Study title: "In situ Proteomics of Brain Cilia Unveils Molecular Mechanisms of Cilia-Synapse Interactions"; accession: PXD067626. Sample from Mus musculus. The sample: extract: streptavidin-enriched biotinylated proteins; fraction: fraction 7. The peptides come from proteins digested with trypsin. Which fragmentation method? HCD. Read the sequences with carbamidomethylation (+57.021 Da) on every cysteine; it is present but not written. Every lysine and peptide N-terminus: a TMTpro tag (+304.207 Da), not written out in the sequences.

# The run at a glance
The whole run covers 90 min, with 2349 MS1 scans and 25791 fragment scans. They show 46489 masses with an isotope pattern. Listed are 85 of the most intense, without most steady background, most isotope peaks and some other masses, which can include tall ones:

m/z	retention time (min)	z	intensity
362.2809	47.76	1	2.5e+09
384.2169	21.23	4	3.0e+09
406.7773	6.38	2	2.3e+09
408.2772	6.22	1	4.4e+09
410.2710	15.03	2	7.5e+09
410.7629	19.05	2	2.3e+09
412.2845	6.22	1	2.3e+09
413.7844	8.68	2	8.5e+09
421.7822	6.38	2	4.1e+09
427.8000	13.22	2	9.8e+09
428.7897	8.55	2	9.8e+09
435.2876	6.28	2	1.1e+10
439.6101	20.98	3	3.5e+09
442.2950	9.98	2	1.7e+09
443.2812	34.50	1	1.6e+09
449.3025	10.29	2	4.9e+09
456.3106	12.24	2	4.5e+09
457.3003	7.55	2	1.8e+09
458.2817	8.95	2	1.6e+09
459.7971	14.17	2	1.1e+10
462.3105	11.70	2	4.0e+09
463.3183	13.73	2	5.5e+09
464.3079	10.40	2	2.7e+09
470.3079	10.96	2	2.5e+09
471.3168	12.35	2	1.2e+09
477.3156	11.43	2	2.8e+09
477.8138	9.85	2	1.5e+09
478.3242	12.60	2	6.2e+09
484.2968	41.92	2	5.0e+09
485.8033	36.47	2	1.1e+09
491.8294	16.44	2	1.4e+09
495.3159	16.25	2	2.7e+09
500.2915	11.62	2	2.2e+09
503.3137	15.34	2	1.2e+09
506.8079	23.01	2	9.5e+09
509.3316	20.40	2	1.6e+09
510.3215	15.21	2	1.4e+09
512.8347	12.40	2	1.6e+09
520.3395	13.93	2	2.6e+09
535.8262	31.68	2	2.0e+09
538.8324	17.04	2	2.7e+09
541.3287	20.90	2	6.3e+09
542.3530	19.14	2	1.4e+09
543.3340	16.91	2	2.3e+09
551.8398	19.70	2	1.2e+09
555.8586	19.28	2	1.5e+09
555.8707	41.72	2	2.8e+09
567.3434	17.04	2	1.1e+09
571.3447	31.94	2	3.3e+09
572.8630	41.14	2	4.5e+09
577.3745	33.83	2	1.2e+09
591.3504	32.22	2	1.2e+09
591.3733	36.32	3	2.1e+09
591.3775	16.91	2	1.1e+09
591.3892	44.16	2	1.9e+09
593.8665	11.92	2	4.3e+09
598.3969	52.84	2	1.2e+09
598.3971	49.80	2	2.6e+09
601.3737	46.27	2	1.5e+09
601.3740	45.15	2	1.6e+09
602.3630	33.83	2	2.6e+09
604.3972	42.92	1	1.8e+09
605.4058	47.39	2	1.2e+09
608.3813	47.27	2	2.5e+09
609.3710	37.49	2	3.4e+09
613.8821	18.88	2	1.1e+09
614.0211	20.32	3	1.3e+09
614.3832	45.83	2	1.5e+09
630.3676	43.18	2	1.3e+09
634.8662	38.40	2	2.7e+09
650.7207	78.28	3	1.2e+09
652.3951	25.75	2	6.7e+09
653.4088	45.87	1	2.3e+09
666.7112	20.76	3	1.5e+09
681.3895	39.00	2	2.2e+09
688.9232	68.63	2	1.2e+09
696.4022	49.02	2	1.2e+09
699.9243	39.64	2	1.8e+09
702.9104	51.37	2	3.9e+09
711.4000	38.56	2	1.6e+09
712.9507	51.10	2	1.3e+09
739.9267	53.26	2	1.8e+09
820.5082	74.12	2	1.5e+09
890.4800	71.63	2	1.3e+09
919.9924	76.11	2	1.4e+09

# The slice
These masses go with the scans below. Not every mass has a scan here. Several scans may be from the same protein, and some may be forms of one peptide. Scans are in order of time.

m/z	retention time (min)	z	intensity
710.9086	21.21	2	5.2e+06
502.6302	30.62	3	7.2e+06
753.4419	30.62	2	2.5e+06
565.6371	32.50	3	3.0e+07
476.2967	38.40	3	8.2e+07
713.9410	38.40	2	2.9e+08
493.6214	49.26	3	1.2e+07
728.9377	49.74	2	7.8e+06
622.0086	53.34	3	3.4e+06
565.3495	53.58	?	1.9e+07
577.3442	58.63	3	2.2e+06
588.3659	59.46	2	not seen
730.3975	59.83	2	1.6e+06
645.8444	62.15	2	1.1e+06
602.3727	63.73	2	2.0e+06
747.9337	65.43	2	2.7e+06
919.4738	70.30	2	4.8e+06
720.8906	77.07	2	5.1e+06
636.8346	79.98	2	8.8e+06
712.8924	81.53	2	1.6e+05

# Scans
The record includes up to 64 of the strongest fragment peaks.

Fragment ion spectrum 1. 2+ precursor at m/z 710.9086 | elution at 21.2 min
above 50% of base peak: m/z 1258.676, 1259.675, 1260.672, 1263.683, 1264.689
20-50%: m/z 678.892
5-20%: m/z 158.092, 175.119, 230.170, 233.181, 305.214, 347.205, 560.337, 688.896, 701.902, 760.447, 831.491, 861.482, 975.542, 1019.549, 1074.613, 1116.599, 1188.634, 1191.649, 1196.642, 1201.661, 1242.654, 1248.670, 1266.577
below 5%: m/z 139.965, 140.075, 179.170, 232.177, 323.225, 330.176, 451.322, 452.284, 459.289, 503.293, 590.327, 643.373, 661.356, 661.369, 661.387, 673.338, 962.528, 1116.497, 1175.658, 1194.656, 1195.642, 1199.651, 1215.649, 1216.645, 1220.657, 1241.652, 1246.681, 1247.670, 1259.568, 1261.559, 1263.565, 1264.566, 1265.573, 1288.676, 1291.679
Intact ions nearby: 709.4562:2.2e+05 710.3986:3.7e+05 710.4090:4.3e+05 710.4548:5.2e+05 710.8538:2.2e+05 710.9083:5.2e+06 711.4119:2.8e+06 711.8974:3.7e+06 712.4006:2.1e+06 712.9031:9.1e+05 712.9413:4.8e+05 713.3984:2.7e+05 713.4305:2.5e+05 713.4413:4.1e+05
Ion assignments: y1 +R 175.119, y3 +TA 347.205, y5 +GV 503.293, y6 +S 590.327, y7 +A 661.356, y9 +TV 861.482, y10 +T 962.528, y11 +G 1019.549, b2 +PG 459.289, b3 +T 560.337, b4 +T 661.387, b5 +V 760.447, b6 +A 831.491, b8 +SG 975.542, b9 +V 1074.613, b10 +T 1175.658, y1-NH3 158.092, y3-NH3 330.176, b4-H2O 643.373, precursor-H2O²⁺ 701.902, intact tag 305.214
Peptide call: PGTTVASGVTAR (very strong)

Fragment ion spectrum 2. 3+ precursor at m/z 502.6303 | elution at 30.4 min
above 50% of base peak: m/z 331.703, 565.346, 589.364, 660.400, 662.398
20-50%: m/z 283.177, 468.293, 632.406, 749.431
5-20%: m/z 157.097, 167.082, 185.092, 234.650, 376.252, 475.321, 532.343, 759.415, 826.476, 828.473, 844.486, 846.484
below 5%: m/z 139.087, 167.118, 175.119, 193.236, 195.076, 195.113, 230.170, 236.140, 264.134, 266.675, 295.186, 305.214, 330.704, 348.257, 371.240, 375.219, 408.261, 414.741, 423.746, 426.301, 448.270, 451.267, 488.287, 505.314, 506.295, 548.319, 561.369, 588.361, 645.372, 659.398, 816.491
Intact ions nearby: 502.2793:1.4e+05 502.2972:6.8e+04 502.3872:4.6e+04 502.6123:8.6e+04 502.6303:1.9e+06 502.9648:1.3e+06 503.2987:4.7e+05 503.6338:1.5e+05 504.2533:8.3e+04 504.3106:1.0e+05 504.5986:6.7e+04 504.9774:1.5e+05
Ion assignments: y1 +R 175.119, y3 +PV 371.240, y4 +P 468.293, y4²⁺ 234.650, y5 +P 565.346, y5²⁺ 283.177, y6 +P 662.398, y6²⁺ 331.703, y7 +S 749.431, y7²⁺ 375.219, y8 +P 846.484, y8²⁺ 423.746, b1 +A 376.252, b2 +V 475.321, b3 +G 532.343, b4 +G 589.364, b5 +A 660.400, b7 +PS 844.486, y4-NH3 451.267, y5-NH3 548.319, y6-NH3 645.372, y8-H2O 828.473, y8-H2O²⁺ 414.741, b7-H2O 826.476, a1 348.257, a4 561.369, a5 632.406, a7 816.491, int(VG) 157.097, int(PS-H2O) 167.082, int(PP-CO) 167.118, int(PS) 185.092, int(PP) 195.113, int(PPPPV) 488.287, intact tag 305.214
Peptide call: AVGGAPSPPPPVR (very strong)

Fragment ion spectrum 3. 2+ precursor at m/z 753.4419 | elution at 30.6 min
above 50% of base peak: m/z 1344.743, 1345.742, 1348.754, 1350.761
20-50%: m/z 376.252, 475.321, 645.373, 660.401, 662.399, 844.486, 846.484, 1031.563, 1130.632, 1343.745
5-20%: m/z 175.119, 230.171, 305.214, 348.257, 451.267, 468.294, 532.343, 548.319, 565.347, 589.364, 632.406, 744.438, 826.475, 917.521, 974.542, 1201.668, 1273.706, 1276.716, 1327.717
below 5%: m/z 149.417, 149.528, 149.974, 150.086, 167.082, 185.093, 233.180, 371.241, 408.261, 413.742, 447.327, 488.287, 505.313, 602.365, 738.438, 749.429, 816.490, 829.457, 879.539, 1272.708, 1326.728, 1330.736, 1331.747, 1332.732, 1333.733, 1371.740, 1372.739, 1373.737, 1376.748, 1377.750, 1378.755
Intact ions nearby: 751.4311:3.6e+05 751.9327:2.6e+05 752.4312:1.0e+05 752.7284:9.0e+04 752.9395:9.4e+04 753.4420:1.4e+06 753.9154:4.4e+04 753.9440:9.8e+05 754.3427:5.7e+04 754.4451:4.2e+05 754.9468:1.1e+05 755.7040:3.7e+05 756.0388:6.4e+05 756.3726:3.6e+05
Same neutral mass as scan 2, in a different charge state and at about the same time. Recurring here: that scan's b7, y1, y3, y4, y5, y6, y7 and y8.
Ion assignments: y1 +R 175.119, y3 +PV 371.241, y4 +P 468.294, y5 +P 565.347, y6 +P 662.399, y7 +S 749.429, y8 +P 846.484, y9 +A 917.521, y10 +G 974.542, y11 +G 1031.563, y12 +V 1130.632, b1 +A 376.252, b2 +V 475.321, b3 +G 532.343, b4 +G 589.364, b5 +A 660.401, b7 +PS 844.486, y4-NH3 451.267, y5-NH3 548.319, y6-NH3 645.373, y8-NH3 829.457, b7-H2O 826.475, a1 348.257, a2 447.327, a5 632.406, a7 816.490, precursor-H2O²⁺ 744.438, int(PS-H2O) 167.082, int(PS) 185.093, int(PPPPV) 488.287, intact tag 305.214
Peptide call: AVGGAPSPPPPVR (very strong)

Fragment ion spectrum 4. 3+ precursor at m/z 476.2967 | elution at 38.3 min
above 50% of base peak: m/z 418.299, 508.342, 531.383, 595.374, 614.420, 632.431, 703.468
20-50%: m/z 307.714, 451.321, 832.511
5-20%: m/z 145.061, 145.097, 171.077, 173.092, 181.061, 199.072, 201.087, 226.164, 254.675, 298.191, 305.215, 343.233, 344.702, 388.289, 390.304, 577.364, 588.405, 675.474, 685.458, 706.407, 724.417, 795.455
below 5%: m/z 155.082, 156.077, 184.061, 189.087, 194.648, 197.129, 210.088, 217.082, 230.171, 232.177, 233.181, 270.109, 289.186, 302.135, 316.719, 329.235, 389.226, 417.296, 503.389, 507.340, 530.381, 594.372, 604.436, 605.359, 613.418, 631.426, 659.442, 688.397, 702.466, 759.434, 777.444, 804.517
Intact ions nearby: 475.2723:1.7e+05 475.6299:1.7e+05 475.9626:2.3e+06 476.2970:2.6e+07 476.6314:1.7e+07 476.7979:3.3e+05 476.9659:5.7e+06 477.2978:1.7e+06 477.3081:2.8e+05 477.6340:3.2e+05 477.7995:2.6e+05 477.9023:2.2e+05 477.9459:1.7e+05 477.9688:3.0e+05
Ion assignments: y1 +K 451.321, y1²⁺ 226.164, y2 +G 508.342, y2²⁺ 254.675, y3 +S 595.374, y3²⁺ 298.191, y4 +E 724.417, y5 +A 795.455, b1 +I 418.299, b2 +I 531.383, b3 +T 632.431, b4 +A 703.468, b5 +E 832.511, y3-H2O 577.364, y3-H2O²⁺ 289.186, y4-H2O 706.407, y5-H2O 777.444, y5-H2O²⁺ 389.226, b3-H2O 614.420, b4-H2O 685.458, a1 390.304, a2 503.389, a3 604.436, a4 675.474, a5 804.517, int(SG) 145.061, int(TA-CO) 145.097, int(TA-H2O) 155.082, int(TA) 173.092, int(ES-CO) 189.087, int(ES-H2O) 199.072, int(AE) 201.087, int(ES) 217.082, int(TAE) 302.135, intact tag 305.215
Peptide call: IITAESGK (very strong)

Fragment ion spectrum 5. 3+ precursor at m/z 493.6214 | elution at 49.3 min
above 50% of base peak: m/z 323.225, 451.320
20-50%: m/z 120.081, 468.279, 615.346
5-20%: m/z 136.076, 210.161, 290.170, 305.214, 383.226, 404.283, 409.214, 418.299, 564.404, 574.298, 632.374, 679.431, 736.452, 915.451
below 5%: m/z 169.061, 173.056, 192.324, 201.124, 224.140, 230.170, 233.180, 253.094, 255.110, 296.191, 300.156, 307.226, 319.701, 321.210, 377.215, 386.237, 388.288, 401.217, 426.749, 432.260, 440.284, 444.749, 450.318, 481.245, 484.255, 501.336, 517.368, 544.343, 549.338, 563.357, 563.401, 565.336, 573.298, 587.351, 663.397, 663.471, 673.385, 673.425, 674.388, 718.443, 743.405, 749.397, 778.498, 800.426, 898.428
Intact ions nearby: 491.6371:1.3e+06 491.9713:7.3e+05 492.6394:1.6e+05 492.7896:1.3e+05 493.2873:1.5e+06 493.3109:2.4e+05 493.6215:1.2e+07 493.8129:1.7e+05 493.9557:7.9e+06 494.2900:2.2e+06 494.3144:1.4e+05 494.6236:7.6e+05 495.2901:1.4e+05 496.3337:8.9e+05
Ion assignments: y1 +K 451.320, y2 +L 564.404, y3 +D 679.431, y4 +G 736.452, b1 +Y 468.279, b2 +F 615.346, b3 +Q 743.405, b4 +G 800.426, b5 +D 915.451, y4-H2O 718.443, b5-NH3 898.428, a1 440.284, a2 587.351, int(GD) 173.056, F immonium 120.081, Y immonium 136.076, intact tag 305.214
Peptide call: YFQGDLK (very strong)

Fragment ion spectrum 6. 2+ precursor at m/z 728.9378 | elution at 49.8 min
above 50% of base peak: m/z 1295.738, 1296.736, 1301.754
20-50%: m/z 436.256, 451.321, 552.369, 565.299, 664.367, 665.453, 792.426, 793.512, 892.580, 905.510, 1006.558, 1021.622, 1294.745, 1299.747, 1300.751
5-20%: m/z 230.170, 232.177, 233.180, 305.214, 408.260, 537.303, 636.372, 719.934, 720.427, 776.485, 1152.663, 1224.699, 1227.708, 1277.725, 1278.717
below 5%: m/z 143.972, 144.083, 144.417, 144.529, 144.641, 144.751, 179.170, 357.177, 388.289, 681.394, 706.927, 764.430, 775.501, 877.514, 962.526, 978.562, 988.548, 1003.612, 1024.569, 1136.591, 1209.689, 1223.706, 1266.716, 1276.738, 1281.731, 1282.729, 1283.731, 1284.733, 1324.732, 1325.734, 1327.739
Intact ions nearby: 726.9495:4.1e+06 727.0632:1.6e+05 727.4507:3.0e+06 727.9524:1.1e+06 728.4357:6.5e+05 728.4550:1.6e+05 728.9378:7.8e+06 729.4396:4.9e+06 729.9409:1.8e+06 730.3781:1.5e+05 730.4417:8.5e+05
Ion assignments: y1 +K 451.321, y2 +T 552.369, y3 +L 665.453, y4 +Q 793.512, y5 +V 892.580, y6 +E 1021.622, b1 +M 436.256, b2 +E 565.299, b3 +V 664.367, b4 +Q 792.426, b5 +L 905.510, b6 +T 1006.558, y4-H2O 775.501, y4-NH3 776.485, y6-H2O 1003.612, b6-H2O 988.548, a1 408.260, a2 537.303, a3 636.372, a4 764.430, a5 877.514, a6 978.562, precursor-H2O²⁺ 719.934, precursor-NH3²⁺ 720.427, int(EVQ) 357.177, intact tag 305.214
Peptide call: MEVQLTK (very strong)

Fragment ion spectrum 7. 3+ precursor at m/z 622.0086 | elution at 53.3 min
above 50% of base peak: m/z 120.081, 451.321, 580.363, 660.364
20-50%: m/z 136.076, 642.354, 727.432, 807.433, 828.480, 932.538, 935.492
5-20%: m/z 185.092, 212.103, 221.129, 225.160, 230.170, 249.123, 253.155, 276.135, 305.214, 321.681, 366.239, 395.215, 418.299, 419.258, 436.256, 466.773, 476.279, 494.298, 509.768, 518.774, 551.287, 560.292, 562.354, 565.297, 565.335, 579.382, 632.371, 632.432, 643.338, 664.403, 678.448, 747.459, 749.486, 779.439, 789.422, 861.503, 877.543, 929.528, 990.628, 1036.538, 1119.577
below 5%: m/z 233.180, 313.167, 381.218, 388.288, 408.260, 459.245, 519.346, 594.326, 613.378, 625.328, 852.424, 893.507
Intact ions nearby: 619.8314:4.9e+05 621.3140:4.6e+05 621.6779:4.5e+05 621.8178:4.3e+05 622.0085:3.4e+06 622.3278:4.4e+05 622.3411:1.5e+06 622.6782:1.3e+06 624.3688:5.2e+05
Ion assignments: y1 +K 451.321, y2 +E 580.363, y3 +F 727.432, y4 +T 828.480, y5 +T 929.528, b1 +N 419.258, b2 +G 476.279, b4 +PS 660.364, b5 +F 807.433, b6 +Q 935.492, b7 +T 1036.538, y2-H2O 562.354, b4-H2O 642.354, b4-NH3 643.338, b5-H2O 789.422, b8-H2O 1119.577, a4 632.371, a5 779.439, int(PS) 185.092, int(TF-CO) 221.129, int(TF) 249.123, int(FQ) 276.135, F immonium 120.081, intact tag 305.214
Peptide call: NGPSFQTTFEK (very strong)

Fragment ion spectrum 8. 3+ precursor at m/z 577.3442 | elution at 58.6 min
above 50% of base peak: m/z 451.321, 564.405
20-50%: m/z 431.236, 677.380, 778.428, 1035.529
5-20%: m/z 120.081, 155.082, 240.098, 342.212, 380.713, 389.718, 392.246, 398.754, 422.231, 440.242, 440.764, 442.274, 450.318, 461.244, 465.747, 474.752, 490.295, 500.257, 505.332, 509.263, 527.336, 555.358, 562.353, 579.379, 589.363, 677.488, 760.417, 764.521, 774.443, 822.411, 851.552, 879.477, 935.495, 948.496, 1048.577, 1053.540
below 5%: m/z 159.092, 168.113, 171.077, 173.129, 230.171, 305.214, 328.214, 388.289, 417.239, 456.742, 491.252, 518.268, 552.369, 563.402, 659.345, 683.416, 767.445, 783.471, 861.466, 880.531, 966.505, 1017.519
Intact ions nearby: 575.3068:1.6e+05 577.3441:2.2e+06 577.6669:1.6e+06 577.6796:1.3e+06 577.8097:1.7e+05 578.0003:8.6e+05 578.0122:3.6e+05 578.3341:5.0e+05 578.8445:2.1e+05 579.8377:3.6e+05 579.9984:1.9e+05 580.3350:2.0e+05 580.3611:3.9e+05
Ion assignments: y1 +K 451.321, y2 +L 564.405, y3 +L 677.488, y4 +S 764.521, y5 +S 851.552, b1 +S 392.246, b2 +I 505.332, b3 +G 562.353, b4 +D 677.380, b5 +T 778.428, b6 +T 879.477, b7 +S 966.505, b8 +S 1053.540, b5-H2O 760.417, b6-H2O 861.466, b7-H2O 948.496, b8-H2O 1035.529, intact tag 305.214
Peptide call: SIGDTTSSLLK (very strong)

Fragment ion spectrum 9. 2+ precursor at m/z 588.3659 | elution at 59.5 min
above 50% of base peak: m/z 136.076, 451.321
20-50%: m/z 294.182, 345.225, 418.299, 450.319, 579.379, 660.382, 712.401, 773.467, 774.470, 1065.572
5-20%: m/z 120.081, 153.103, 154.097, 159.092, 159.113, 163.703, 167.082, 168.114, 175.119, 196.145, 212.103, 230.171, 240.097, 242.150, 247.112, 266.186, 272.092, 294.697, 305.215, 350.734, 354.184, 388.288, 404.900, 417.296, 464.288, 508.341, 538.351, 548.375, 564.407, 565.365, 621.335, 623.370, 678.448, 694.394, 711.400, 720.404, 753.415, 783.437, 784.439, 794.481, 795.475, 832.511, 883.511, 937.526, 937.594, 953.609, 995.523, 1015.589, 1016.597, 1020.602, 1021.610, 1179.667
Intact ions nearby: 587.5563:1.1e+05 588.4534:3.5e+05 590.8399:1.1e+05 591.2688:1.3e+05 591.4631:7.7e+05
Ion assignments: -
Peptide call: unknown

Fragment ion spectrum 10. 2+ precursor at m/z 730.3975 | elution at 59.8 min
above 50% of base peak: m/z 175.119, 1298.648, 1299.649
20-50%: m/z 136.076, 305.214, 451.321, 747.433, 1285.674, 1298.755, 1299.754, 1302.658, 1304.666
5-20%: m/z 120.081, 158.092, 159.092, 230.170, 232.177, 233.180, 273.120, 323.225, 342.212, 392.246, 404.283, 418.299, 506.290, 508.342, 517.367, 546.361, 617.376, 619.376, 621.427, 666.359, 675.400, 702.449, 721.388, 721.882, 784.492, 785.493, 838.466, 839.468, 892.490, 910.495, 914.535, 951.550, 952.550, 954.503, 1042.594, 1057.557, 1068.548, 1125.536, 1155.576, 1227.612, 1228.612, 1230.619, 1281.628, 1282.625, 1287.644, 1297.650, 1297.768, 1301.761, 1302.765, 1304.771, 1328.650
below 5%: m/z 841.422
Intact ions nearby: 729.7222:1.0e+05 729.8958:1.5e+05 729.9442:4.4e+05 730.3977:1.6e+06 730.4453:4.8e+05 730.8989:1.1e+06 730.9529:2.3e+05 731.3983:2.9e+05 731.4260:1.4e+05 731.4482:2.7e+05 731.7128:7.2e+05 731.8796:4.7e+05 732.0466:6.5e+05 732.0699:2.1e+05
Ion assignments: y1 +R 175.119, y6 841.422, y7 +I 954.503, y8 +N 1068.548, b1 +S 392.246, b2 +N 506.290, b3 +I 619.376, b4 +Q 747.433, b5 +Y 910.495, b6 +F 1057.557, b8 +LD 1285.674, y1-NH3 158.092, y2-NH3 273.120, b5-H2O 892.490, precursor-H2O²⁺ 721.388, precursor-NH3²⁺ 721.882, F immonium 120.081, Y immonium 136.076, intact tag 305.214
Peptide call: SNIQYFLDR (very strong)

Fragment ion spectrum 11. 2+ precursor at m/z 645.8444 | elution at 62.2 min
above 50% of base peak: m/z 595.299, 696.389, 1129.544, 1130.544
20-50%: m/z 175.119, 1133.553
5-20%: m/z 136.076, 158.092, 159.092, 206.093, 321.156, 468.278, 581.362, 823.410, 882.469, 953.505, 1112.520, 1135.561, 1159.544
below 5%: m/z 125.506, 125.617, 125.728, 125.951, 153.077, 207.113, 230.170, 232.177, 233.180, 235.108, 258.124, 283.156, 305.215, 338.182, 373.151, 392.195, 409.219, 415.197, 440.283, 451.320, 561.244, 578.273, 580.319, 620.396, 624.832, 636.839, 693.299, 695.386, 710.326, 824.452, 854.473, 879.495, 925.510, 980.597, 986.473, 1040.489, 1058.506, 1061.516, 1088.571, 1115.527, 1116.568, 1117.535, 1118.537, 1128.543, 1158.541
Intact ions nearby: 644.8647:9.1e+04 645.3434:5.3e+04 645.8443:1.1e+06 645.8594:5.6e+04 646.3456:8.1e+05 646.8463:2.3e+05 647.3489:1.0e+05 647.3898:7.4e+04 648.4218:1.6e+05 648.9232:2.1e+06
Ion assignments: y1 +R 175.119, y2 +Y 338.182, y3 +A 409.219, y4 +W 595.299, y5 +D 710.326, y6 +L 823.410, b1 +Y 468.278, b2 +L 581.362, b3 +D 696.389, b4 +W 882.469, b5 +A 953.505, b6 +Y 1116.568, y1-NH3 158.092, y2-NH3 321.156, y3-NH3 392.195, y4-NH3 578.273, y5-NH3 693.299, a1 440.283, a4 854.473, a5 925.510, a6 1088.571, precursor-H2O²⁺ 636.839, int(AY-CO) 207.113, int(AY) 235.108, int(WA) 258.124, int(DWA) 373.151, int(LDW) 415.197, Y immonium 136.076, W immonium 159.092, intact tag 305.215
Peptide call: YLDWAYR (very strong)

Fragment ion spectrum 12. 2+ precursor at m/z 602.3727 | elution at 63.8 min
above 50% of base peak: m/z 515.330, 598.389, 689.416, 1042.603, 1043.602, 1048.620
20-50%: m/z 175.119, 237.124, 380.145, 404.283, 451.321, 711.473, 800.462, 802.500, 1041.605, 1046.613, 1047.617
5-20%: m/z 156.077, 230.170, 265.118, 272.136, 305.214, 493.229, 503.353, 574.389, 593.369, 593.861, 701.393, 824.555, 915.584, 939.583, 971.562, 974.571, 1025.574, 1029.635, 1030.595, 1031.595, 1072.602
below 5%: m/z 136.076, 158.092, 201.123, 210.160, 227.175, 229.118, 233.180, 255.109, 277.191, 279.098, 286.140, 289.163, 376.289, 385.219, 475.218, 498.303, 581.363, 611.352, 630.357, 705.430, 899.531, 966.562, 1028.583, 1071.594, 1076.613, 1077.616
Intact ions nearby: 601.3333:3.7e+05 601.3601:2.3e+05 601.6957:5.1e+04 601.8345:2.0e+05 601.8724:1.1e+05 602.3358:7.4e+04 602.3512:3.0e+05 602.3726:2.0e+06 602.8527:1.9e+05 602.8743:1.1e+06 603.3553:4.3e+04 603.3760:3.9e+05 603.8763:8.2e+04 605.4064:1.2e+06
Ion assignments: y1 +R 175.119, y2 +N 289.163, y4 +LL 515.330, y5 +D 630.357, y6 +A 701.393, y7 +V 800.462, b1 +V 404.283, b2 +V 503.353, b3 +A 574.389, b4 +D 689.416, b5 +L 802.500, b6 +L 915.584, b7 +N 1029.635, y1-NH3 158.092, y2-NH3 272.136, y3-NH3 385.219, y4-NH3 498.303, a1 376.289, precursor-H2O²⁺ 593.369, precursor-NH3²⁺ 593.861, int(VAD) 286.140, intact tag 305.214
Peptide call: VVADLLNR (very strong)

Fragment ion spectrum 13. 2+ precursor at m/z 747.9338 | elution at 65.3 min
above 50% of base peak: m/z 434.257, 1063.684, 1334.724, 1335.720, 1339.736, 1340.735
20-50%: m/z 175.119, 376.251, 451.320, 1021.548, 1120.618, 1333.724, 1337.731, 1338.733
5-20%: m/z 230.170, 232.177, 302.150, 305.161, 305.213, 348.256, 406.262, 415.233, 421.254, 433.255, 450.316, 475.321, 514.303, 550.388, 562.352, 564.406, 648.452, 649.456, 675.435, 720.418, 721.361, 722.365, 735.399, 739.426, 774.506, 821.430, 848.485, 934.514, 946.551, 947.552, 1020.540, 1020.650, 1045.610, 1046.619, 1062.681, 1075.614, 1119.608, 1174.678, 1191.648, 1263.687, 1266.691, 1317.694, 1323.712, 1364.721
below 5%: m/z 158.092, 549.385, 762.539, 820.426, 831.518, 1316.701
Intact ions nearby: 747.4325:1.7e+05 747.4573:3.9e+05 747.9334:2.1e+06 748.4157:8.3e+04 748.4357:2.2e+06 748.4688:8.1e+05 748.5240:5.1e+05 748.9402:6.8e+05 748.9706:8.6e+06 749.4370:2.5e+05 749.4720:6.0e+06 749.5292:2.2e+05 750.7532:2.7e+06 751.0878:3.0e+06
Ion assignments: y1 +R 175.119, y3 +VF 421.254, y6 +GNE 721.361, y7 +V 820.426, y9 +SI 1020.540, y10 +V 1119.608, b1 +A 376.251, b2 +V 475.321, b3 +S 562.352, b4 +I 675.435, b5 +V 774.506, b6 +G 831.518, y1-NH3 158.092, y2-NH3 305.161, a1 348.256, precursor-NH3²⁺ 739.426, intact tag 305.213
Peptide call: AVSIVGNEVFR (strong)

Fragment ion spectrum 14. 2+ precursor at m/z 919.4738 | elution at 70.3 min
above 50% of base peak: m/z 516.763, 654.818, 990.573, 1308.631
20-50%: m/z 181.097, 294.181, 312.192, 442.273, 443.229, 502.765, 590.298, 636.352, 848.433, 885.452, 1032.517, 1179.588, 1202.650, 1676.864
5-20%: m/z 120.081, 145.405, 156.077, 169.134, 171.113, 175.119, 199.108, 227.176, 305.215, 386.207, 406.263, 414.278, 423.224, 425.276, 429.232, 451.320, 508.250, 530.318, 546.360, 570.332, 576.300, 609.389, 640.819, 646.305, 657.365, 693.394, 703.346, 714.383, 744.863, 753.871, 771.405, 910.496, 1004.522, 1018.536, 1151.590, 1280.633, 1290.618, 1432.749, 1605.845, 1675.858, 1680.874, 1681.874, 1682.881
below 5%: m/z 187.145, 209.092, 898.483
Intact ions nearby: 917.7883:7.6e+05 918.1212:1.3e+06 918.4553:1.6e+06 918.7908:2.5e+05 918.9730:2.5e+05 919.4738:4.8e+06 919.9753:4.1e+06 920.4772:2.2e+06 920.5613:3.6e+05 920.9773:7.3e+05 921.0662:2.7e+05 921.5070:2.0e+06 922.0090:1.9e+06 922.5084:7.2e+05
Ion assignments: y5 530.318, b1 +H 442.273, b2 +Q 570.332, b3 +S 657.365, b4 +G 714.383, b5 +G 771.405, b6 +N 885.452, b7 +F 1032.517, b7²⁺ 516.763, b8 +F 1179.588, b8²⁺ 590.298, b9 +E 1308.631, b9²⁺ 654.818, b10²⁺ +P 703.346, b11²⁺ +T 753.871, b7-NH3²⁺ 508.250, b9-H2O 1290.618, b9-NH3²⁺ 646.305, b11-H2O²⁺ 744.863, a1 414.278, a7 1004.522, a8 1151.590, a9 1280.633, int(PT-CO) 171.113, int(PT-H2O) 181.097, int(PT) 199.108, int(LL) 227.176, int(PTL-H2O) 294.181, int(PTL) 312.192, int(PTLL) 425.276, F immonium 120.081, intact tag 305.215
Peptide call: HQSGGNFFEPTLLS (very strong)

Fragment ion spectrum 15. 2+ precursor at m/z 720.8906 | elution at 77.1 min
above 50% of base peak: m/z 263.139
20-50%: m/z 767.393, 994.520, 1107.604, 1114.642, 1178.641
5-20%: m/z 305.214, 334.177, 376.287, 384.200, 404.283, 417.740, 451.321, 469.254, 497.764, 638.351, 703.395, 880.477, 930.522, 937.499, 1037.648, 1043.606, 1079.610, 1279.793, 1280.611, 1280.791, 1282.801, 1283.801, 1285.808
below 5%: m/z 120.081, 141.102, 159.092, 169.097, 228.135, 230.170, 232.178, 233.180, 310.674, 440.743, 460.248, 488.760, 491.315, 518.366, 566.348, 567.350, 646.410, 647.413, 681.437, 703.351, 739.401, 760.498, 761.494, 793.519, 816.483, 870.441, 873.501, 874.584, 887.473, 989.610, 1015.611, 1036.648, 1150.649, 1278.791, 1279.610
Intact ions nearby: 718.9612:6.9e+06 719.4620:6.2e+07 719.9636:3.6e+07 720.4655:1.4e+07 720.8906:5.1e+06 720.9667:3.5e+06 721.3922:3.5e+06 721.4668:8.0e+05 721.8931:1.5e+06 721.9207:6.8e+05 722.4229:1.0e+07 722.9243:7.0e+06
Ion assignments: y2 +PF 263.139, y3 +A 334.177, b1 +V 404.283, b2 +S 491.315, b3 +M[+15.9949] 638.351, b4 +E 767.393, b5 +L 880.477, b6 +G 937.499, b7 +G 994.520, b8 +L 1107.604, b9 +A 1178.641, b4-CH4SO 703.395, b5-CH4SO 816.483, b6-CH4SO 873.501, b7-CH4SO 930.522, b8-CH4SO 1043.606, b9-CH4SO 1114.642, a1 376.287, a4 739.401, a8 1079.610, a9 1150.649, int(AP-CO) 141.102, int(AP) 169.097, int(LGG) 228.135, F immonium 120.081, intact tag 305.214
Peptide call: VSM[+15.9949]ELGGLAPF (very strong)

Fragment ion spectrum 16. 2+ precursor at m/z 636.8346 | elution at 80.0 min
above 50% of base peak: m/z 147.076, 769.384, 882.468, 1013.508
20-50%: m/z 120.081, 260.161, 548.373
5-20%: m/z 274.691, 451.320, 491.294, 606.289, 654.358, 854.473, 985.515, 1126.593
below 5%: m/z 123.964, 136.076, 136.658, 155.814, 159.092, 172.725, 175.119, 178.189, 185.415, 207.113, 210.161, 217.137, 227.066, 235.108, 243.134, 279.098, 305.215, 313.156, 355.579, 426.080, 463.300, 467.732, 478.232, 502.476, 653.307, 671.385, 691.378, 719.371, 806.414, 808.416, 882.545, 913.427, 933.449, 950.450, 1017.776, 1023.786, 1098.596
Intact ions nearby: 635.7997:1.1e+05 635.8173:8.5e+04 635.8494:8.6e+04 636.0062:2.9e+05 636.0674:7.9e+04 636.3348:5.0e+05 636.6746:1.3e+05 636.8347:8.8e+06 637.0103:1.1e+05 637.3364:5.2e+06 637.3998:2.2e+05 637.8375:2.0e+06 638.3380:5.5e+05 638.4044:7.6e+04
Ion assignments: y1 +Q 147.076, y2 +I 260.161, b1 +W 491.294, b2 +Y 654.358, b3 +D 769.384, b4 +L 882.468, b5 +M 1013.508, b6 +I 1126.593, y2-NH3 243.134, a1 463.300, a4 854.473, a5 985.515, a6 1098.596, int(YD) 279.098, Y immonium 136.076, W immonium 159.092, intact tag 305.215
Peptide call: WYDLMIQ (very strong)

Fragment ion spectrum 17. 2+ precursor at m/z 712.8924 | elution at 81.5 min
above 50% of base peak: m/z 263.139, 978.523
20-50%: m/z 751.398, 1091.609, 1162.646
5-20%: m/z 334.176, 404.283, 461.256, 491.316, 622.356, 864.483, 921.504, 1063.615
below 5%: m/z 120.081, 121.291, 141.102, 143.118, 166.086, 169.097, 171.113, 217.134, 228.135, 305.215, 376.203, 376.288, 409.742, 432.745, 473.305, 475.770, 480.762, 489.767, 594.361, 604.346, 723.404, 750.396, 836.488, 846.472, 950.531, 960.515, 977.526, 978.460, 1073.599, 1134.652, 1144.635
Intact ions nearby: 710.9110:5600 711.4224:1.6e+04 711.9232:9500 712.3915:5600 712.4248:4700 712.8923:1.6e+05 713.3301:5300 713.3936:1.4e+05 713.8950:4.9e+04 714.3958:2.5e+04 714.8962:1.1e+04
Relative to scan 15, this peptide measures about 16.00 Da lighter. Recurring here: that scan's b1, b2, y2 and y3. Shifted by that mass: scan 15's b3 to 622.356, b4 to 751.398, b5 to 864.483, b6 to 921.504, b7 to 978.523.
Ion assignments: y1 +F 166.086, y2 +P 263.139, y3 +A 334.176, b1 +V 404.283, b2 +S 491.316, b3 +M 622.356, b4 +E 751.398, b5 +L 864.483, b6 +G 921.504, b7 +G 978.523, b8 +L 1091.609, b9 +A 1162.646, b2-H2O 473.305, b3-H2O 604.346, b5-H2O 846.472, b7-H2O 960.515, b8-H2O 1073.599, b9-H2O 1144.635, a1 376.288, a3 594.361, a4 723.404, a5 836.488, a7 950.531, a8 1063.615, a9 1134.652, int(AP-CO) 141.102, int(LG-CO) 143.118, int(AP) 169.097, int(LG) 171.113, int(LGG) 228.135, F immonium 120.081, intact tag 305.215
Peptide call: VSMELGGLAPF (very strong)

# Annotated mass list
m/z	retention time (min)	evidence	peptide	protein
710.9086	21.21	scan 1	PGTTVASGVTAR	Tbc1d10b
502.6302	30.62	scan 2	AVGGAPSPPPPVR	Tbc1d10b
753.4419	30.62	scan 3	AVGGAPSPPPPVR	Tbc1d10b
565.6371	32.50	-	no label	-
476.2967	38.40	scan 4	IITAESGK	Aldh5a1
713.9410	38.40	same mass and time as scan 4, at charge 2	IITAESGK	Aldh5a1
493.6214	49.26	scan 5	YFQGDLK	Pdk3 (or a close relative)
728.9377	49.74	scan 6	MEVQLTK	Vps13c
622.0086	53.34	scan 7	NGPSFQTTFEK	Vps13c
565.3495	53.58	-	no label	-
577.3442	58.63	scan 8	SIGDTTSSLLK	Vps13c
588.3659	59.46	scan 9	no label	-
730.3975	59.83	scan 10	SNIQYFLDR	Pdk3
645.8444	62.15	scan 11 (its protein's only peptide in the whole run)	YLDWAYR	Utp6 (rests on one peptide)
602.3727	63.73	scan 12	VVADLLNR	Vps13c
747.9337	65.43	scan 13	AVSIVGNEVFR	Vps13c
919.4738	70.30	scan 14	HQSGGNFFEPTLLS	Aldh5a1
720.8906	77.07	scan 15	VSM[+15.9949]ELGGLAPF	Aldh5a1
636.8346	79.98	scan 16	WYDLMIQ	Aldh5a1
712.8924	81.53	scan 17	VSMELGGLAPF	Aldh5a1

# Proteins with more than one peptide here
- Scans 1, 2 and 3: 2 peptides of TBC1 domain family member 10B (Tbc1d10b, Q8BHL3). These scans cover residues 159-170 and 658-670 of its 798 residues.
- Scans 4, 14, 15, 16 and 17: 4 peptides of Succinate-semialdehyde dehydrogenase, mitochondrial (Aldh5a1, Q8BWF0). These scans cover residues 115-121, 129-136, 291-301 and 401-414 of its 523 residues.
- Scans 5 and 10: 2 peptides of [Pyruvate dehydrogenase (acetyl-transferring)] kinase isozyme 3, mitochondrial (Pdk3, Q922H2). These scans cover residues 145-153 and 337-343 of its 415 residues. 1 of the peptides could also come from a close relative.
- Scans 6, 7, 8, 12 and 13: 5 peptides of Intermembrane lipid transfer protein VPS13C (Vps13c, Q8BX70). These scans cover residues 6-13, 598-608, 1000-1010, 1144-1154 and 1290-1296 of its 3748 residues.